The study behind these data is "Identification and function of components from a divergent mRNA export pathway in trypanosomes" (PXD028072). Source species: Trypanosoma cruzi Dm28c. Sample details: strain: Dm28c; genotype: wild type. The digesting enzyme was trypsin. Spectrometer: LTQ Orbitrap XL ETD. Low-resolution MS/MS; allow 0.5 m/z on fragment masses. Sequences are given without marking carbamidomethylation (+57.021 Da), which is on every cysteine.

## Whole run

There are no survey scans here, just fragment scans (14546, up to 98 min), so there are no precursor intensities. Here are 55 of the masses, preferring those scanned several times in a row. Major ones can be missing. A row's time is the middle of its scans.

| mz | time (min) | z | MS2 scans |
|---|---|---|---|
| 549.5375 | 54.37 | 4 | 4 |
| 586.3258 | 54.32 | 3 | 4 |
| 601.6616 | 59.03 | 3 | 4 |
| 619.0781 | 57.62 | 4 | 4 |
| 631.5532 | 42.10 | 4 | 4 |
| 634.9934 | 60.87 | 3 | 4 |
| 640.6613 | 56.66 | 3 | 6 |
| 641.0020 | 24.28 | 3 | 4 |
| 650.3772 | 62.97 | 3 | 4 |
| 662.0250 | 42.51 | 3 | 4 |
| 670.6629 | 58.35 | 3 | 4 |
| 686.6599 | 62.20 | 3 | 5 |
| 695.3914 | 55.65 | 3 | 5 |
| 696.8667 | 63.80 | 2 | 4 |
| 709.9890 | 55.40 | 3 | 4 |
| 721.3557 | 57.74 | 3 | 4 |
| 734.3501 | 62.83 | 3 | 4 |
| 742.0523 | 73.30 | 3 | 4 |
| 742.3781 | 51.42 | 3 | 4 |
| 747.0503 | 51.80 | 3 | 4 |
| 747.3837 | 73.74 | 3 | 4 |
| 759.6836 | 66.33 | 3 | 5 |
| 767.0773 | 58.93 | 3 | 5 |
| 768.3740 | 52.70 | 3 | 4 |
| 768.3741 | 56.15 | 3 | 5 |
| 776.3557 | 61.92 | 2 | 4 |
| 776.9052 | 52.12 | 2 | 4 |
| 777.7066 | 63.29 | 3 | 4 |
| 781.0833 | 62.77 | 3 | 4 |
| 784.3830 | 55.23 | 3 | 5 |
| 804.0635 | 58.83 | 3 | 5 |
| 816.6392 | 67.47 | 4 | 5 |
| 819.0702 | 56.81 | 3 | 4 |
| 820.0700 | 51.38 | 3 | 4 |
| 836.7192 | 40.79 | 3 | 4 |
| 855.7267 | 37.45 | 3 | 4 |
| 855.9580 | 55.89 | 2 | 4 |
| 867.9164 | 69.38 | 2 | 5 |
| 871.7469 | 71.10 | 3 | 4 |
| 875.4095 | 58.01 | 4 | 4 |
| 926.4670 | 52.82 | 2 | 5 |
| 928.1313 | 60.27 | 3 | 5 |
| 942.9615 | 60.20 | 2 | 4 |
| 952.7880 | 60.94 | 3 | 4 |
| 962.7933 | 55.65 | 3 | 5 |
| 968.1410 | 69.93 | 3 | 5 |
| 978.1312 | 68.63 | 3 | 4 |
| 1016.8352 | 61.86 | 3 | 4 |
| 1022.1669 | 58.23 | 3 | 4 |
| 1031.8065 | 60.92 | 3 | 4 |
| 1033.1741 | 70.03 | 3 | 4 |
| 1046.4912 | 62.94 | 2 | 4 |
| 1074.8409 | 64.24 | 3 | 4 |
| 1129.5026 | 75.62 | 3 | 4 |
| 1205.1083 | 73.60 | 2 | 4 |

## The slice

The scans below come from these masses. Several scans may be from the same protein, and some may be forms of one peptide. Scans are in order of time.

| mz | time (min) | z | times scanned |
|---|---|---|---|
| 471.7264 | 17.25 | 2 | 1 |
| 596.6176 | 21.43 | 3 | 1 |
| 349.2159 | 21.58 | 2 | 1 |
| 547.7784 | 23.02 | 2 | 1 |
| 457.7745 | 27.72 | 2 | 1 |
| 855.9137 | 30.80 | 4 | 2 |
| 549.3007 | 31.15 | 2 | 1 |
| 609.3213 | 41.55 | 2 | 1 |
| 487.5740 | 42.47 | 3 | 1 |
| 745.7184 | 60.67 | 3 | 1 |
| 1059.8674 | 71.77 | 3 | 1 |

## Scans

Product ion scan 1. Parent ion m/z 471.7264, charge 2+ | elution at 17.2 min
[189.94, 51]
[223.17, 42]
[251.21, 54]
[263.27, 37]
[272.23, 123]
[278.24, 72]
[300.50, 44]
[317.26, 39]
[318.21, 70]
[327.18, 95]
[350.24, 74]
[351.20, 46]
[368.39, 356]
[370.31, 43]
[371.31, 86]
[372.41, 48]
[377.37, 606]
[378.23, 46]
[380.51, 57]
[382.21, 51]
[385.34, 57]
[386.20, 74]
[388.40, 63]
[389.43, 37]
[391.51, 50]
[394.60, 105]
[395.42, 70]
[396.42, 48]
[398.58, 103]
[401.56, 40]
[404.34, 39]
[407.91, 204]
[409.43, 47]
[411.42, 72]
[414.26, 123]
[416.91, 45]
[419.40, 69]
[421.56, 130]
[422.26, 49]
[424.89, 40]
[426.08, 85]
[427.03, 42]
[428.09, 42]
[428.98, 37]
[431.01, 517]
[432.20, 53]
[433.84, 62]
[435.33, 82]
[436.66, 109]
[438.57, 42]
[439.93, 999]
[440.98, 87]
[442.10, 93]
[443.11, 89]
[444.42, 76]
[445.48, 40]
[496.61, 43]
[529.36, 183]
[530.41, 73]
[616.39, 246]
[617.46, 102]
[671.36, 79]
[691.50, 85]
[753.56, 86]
What it could be: {"[+42.0106]-M[+15.9949]HSSAVPR": 0.99}
From: Present in the outer mitochondrial membrane proteome 22 (C4B63_9g383, A0A2V2VUD0)
Fragment annotation:
272.23 → y(2) +PR
371.31 → y(3) +V
529.36 → y(5) +SA
616.39 → y(6) +S
753.56 → y(7) +H
377.37 → y(7)^2
327.18 → b(2) +[+42.0106]-M[+15.9949]H
414.26 → b(3) +S
671.36 → b(6) +SAV
368.39 → y(7)-18^2
386.20 → a(3)
530.41 → y(5) isotope
617.46 → y(6) isotope

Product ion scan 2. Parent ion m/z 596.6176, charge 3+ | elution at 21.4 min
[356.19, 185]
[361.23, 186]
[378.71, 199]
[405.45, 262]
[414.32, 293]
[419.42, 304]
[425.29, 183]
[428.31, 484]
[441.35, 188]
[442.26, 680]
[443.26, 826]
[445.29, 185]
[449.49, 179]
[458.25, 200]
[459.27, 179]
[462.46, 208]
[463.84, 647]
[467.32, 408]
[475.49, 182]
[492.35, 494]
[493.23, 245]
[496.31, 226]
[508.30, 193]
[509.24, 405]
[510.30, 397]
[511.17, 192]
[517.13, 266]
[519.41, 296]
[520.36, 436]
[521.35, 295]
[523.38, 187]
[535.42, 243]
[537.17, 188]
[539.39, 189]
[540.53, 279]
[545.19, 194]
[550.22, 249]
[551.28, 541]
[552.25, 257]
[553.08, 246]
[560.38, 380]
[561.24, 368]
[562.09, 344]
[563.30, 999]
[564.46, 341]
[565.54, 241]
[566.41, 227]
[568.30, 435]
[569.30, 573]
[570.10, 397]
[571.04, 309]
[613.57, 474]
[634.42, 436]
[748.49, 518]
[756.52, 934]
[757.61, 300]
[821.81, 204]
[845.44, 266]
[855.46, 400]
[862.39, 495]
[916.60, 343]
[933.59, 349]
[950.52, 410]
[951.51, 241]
What it could be: {"NDKPETAVANNAASEEK": 0.99}
From: Present in the outer mitochondrial membrane proteome 22 (C4B63_9g383, A0A2V2VUD0)
Fragment annotation:
405.45 → y(3) +EEK
492.35 → y(4) +S
563.30 → y(5) +A
634.42 → y(6) +A
748.49 → y(7) +N
862.39 → y(8) +N
933.59 → y(9) +A
467.32 → y(9)^2
517.13 → y(10)^2 +V
756.52 → b(7)
855.46 → b(8) +V
428.31 → b(8)^2
463.84 → b(9)^2 +A
613.57 → b(12)^2 +NNA
821.81 → b(16)^2
564.46 → y(5) isotope
757.61 → b(7) isotope

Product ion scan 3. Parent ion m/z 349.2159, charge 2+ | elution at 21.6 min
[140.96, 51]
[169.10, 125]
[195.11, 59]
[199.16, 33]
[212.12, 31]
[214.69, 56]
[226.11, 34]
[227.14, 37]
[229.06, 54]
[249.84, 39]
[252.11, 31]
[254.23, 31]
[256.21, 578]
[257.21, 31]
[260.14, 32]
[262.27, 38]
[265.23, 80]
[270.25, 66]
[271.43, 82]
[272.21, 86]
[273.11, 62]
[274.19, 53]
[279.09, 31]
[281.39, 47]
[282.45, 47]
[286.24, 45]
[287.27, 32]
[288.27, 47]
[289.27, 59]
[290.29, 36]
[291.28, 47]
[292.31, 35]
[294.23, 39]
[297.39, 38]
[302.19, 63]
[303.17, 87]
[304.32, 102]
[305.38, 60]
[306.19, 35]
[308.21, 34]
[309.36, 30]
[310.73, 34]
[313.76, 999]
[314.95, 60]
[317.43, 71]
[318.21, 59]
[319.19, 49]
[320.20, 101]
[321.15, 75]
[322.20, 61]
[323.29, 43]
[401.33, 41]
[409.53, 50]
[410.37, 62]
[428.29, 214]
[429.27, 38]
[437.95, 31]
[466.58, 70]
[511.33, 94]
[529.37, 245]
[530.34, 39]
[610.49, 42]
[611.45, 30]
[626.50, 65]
What it could be: {"APTPALK": 0.55, "other": 0.45}
From: Present in the outer mitochondrial membrane proteome 22 (C4B63_9g383, A0A2V2VUD0), if the peptide is right
Fragment annotation:
260.14 → y(2) +LK
428.29 → y(4) +PA
529.37 → y(5) +T
265.23 → y(5)^2
626.50 → y(6) +P
313.76 → y(6)^2
169.10 → b(2) +AP
270.25 → b(3) +T
511.33 → y(5)-18
256.21 → y(5)-18^2
429.27 → y(4) isotope
530.34 → y(5) isotope

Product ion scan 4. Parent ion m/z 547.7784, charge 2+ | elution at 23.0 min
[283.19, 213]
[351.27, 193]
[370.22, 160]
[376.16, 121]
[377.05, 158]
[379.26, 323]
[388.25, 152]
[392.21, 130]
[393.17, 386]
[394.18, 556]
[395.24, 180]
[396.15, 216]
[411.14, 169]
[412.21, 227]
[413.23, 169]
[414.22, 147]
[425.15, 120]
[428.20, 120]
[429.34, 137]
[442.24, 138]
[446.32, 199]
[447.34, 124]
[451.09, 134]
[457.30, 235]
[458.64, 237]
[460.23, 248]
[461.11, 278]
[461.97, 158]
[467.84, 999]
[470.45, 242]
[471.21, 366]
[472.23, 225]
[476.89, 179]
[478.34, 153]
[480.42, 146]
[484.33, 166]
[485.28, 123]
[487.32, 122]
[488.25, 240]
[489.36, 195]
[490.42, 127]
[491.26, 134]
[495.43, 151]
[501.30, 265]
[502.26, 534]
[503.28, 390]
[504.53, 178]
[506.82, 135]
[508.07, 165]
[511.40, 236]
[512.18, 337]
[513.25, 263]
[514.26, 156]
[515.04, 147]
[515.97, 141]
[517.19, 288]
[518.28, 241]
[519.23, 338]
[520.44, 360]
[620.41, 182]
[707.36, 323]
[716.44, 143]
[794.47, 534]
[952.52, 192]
What it could be: {"AASASSAAVTMK": 0.99}
From: Present in the outer mitochondrial membrane proteome 22 (C4B63_9g383, A0A2V2VUD0)
Fragment annotation:
379.26 → y(3) +TMK
478.34 → y(4) +V
620.41 → y(6) +AA
707.36 → y(7) +S
794.47 → y(8) +S
952.52 → y(10) +SA
476.89 → y(10)^2
512.18 → y(11)^2 +A
388.25 → b(5)
716.44 → b(9)
283.19 → b(4)-18
370.22 → b(5)-18
457.30 → b(6)-18

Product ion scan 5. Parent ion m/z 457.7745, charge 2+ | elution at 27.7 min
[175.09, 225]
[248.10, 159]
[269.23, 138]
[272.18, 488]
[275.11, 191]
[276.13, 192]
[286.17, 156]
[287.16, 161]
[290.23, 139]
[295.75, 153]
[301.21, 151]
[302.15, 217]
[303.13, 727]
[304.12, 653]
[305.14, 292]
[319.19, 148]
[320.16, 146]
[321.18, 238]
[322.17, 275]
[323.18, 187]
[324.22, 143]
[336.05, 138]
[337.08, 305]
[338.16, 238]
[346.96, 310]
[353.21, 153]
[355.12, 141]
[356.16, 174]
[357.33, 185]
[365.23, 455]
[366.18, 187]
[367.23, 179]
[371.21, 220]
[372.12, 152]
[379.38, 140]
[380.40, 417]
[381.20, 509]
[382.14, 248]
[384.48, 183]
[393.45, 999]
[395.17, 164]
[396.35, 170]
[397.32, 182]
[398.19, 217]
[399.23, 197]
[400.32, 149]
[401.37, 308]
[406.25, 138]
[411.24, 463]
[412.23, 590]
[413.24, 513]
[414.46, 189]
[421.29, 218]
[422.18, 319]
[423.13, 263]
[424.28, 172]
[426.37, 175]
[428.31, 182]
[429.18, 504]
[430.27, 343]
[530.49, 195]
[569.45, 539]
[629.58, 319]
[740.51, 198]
What it could be: {"ERVELLR": 0.40, "other": 0.60}
Fragment annotation:
175.09 → y(1) +R
401.37 → y(3) +LL
530.49 → y(4) +E
629.58 → y(5) +V
393.45 → y(6)^2 +R
286.17 → b(2) +ER
740.51 → b(6)
269.23 → b(2)-17
357.33 → a(3)

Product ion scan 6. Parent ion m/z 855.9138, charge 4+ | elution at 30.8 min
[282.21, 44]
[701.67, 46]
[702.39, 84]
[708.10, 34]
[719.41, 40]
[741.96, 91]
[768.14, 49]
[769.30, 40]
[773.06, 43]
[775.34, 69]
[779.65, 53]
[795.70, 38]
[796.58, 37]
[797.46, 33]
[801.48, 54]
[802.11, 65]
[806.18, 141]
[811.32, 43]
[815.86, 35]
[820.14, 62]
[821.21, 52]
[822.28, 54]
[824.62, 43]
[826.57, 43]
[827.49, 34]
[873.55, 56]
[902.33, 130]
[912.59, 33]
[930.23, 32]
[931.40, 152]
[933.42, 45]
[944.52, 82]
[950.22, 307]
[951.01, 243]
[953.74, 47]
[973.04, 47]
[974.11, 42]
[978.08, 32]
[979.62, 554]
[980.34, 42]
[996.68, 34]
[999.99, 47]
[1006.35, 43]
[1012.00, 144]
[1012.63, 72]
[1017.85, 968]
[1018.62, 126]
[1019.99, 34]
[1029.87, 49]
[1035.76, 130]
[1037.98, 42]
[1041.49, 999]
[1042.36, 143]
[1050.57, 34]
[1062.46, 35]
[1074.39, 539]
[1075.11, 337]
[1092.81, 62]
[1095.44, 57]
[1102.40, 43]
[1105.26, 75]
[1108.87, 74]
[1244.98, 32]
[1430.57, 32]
What it could be: {"VTVADSGSSNTTNLASKNDKPETAVANNAASEEK": 0.99}
From: Present in the outer mitochondrial membrane proteome 22 (C4B63_9g383, A0A2V2VUD0)
Fragment annotation:
933.42 → y(9)
1430.57 → y(14)
902.33 → y(26)^3
931.40 → y(27)^3 +S
950.22 → y(28)^3 +G
979.62 → y(29)^3 +S
1017.85 → y(30)^3 +D
1041.49 → y(31)^3 +A
1074.39 → y(32)^3 +V
944.52 → y(28)-18^3 or y(28)-17^3

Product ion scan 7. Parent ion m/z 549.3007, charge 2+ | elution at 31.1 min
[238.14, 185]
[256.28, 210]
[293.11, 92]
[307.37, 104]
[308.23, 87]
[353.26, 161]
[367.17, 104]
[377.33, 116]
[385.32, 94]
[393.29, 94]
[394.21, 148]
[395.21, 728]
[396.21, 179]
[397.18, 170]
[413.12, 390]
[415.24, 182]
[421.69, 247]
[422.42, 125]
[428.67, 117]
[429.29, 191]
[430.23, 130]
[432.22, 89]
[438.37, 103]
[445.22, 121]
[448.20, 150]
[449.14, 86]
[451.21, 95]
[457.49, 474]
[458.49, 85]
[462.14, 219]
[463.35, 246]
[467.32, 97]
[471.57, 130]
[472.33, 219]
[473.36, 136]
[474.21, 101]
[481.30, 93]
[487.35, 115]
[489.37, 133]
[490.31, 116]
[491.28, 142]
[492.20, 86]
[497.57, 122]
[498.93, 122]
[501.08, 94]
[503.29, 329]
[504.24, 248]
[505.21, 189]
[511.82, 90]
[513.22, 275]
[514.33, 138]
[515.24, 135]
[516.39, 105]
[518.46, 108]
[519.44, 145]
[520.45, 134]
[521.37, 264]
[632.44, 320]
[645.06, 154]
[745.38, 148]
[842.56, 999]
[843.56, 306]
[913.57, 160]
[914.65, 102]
What it could be: {"PSAPLTGEVAR": 0.99}
From: Putative succinate dehydrogenase (C3747_112g101, A0A2V2WEI5)
Fragment annotation:
632.44 → y(6)
842.56 → y(8) +PL
913.57 → y(9) +A
457.49 → y(9)^2
256.28 → b(3) +PSA
353.26 → b(4) +P
238.14 → b(3)-18
843.56 → y(8) isotope
914.65 → y(9) isotope

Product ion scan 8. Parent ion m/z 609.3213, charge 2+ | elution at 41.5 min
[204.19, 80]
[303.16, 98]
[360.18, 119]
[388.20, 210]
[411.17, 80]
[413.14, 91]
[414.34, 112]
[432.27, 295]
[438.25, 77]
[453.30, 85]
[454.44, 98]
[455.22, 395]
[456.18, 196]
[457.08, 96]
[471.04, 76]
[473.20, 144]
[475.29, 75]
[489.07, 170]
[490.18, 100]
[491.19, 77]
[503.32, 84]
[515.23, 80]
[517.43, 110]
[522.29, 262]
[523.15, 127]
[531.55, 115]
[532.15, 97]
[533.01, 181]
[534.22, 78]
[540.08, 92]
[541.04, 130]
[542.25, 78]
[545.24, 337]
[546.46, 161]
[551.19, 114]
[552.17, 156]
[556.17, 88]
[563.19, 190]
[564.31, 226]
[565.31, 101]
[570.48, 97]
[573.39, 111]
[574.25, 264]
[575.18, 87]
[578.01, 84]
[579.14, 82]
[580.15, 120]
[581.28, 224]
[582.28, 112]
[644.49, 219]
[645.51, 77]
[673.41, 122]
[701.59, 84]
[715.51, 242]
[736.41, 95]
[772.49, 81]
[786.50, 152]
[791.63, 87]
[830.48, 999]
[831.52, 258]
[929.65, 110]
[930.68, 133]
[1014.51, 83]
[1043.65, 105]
What it could be: {"SSNVDAVLEVGK": 0.99}
From: Present in the outer mitochondrial membrane proteome 22 (C4B63_9g383, A0A2V2VUD0)
Fragment annotation:
204.19 → y(2) +GK
303.16 → y(3) +V
432.27 → y(4) +E
545.24 → y(5) +L
644.49 → y(6) +V
715.51 → y(7) +A
830.48 → y(8) +D
929.65 → y(9) +V
1043.65 → y(10) +N
522.29 → y(10)^2
388.20 → b(4)
503.32 → b(5) +D
574.25 → b(6) +A
673.41 → b(7) +V
786.50 → b(8) +L
1014.51 → b(10) +EV
556.17 → b(6)-18
360.18 → a(4)
475.29 → a(5)
575.18 → b(6) isotope
645.51 → y(6) isotope
831.52 → y(8) isotope

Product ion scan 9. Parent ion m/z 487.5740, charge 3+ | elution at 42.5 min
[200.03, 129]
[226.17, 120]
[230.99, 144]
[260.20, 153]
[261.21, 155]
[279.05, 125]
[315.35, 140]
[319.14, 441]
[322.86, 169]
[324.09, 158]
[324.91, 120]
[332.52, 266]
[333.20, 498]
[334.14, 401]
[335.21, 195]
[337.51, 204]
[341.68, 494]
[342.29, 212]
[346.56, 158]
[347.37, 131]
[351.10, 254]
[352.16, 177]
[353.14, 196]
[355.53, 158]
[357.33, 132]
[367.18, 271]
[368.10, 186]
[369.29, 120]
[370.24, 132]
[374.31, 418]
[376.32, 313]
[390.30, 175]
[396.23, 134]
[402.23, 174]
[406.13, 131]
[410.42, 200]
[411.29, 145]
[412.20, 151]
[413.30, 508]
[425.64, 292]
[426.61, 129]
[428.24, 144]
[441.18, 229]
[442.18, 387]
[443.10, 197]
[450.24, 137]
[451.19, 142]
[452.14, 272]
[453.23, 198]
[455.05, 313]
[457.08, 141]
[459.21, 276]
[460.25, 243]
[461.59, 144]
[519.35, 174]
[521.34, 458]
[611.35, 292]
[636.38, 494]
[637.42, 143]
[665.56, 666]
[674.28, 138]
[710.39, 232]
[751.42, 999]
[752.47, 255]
What it could be: {"MKYTSVDDFINK": 0.99}
From: Glutamate dehydrogenase (C4B63_57g131, O61083)
Fragment annotation:
261.21 → y(2) +NK
374.31 → y(3) +I
521.34 → y(4) +F
636.38 → y(5) +D
751.42 → y(6) +D
376.32 → y(6)^2
665.56 → y(11)^2
260.20 → b(2) +MK
611.35 → b(5) +YTS
710.39 → b(6) +V
413.30 → b(7)^2 +D
637.42 → y(5) isotope
752.47 → y(6) isotope

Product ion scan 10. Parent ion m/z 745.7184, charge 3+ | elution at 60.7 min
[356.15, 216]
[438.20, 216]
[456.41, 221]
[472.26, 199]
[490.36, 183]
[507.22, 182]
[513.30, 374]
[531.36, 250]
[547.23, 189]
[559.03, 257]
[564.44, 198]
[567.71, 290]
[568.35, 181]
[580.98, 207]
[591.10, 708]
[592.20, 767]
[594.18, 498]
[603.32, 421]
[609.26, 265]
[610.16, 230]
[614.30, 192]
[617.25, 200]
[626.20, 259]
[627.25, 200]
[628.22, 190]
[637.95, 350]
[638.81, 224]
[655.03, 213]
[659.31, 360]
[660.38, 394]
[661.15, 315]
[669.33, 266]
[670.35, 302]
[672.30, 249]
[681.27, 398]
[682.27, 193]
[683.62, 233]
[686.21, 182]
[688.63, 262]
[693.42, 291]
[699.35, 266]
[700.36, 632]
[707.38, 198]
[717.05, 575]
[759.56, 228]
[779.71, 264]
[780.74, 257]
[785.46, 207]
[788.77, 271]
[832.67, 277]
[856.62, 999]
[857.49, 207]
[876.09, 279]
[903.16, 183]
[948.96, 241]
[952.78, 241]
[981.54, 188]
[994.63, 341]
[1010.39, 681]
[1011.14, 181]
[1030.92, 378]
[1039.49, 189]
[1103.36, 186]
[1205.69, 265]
What it could be: {"SSGAAYENIQLASSPVFGPALR": 0.90}
From: Present in the outer mitochondrial membrane proteome 22 (C4B63_9g383, A0A2V2VUD0)
Fragment annotation:
456.41 → y(4)
513.30 → y(5) +G
660.38 → y(6) +F
759.56 → y(7) +V
856.62 → y(8) +P
672.30 → y(13)^2
785.46 → y(15)^2 +NI
1205.69 → b(12)
603.32 → b(12)^2
788.77 → b(16)^2
356.15 → b(5)-18
559.03 → b(11)-18^2
637.95 → b(13)-18^2
681.27 → b(14)-18^2
1030.92 → b(21)^2 or y(20)^2
857.49 → y(8) isotope

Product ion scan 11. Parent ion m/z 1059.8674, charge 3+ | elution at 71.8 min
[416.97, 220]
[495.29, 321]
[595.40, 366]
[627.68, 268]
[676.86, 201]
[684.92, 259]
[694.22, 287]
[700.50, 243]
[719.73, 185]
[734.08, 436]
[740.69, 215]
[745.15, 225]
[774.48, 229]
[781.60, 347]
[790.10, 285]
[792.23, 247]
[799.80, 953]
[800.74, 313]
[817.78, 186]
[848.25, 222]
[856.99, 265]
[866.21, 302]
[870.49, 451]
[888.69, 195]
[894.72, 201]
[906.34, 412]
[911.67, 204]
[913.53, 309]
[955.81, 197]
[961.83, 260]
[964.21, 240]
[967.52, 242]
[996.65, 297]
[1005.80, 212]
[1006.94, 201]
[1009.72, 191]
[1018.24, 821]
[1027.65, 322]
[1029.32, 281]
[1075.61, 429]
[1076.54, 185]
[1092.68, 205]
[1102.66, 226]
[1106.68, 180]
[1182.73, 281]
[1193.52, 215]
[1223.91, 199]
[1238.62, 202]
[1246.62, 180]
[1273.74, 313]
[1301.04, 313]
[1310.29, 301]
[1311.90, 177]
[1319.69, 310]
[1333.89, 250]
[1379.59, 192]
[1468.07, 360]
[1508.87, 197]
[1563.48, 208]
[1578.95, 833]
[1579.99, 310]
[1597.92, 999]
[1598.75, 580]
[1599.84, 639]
What it could be: unknown

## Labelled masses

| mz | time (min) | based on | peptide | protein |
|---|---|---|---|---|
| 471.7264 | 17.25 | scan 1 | [+42.0106]-M[+15.9949]HSSAVPR | Present in the outer mitochondrial membrane proteome 22 (A0A2V2VUD0) |
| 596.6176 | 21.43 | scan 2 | NDKPETAVANNAASEEK | Present in the outer mitochondrial membrane proteome 22 (A0A2V2VUD0) |
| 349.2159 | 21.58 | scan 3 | APTPALK (uncertain) | Present in the outer mitochondrial membrane proteome 22 (A0A2V2VUD0), if the peptide is right |
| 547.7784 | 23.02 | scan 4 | AASASSAAVTMK | Present in the outer mitochondrial membrane proteome 22 (A0A2V2VUD0) |
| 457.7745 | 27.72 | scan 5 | ERVELLR (only a guess) | - |
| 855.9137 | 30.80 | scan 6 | VTVADSGSSNTTNLASKNDKPETAVANNAASEEK | Present in the outer mitochondrial membrane proteome 22 (A0A2V2VUD0) |
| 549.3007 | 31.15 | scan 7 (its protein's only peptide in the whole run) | PSAPLTGEVAR | Putative succinate dehydrogenase (A0A2V2WEI5) (rests on one peptide) |
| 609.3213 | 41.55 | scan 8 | SSNVDAVLEVGK | Present in the outer mitochondrial membrane proteome 22 (A0A2V2VUD0) |
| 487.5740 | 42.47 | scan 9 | MKYTSVDDFINK | Glutamate dehydrogenase (O61083) |
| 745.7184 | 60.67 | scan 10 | SSGAAYENIQLASSPVFGPALR | Present in the outer mitochondrial membrane proteome 22 (A0A2V2VUD0) |
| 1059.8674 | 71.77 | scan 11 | no label | - |

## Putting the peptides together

- Scans 1, 2, 4, 6, 8 and 10: 6 peptides of Present in the outer mitochondrial membrane proteome 22 (C4B63_9g383, A0A2V2VUD0). These scans cover residues 1-8, 379-412, 474-485, 588-609 and 714-725 of its 792 residues. Scan 3 may belong here too.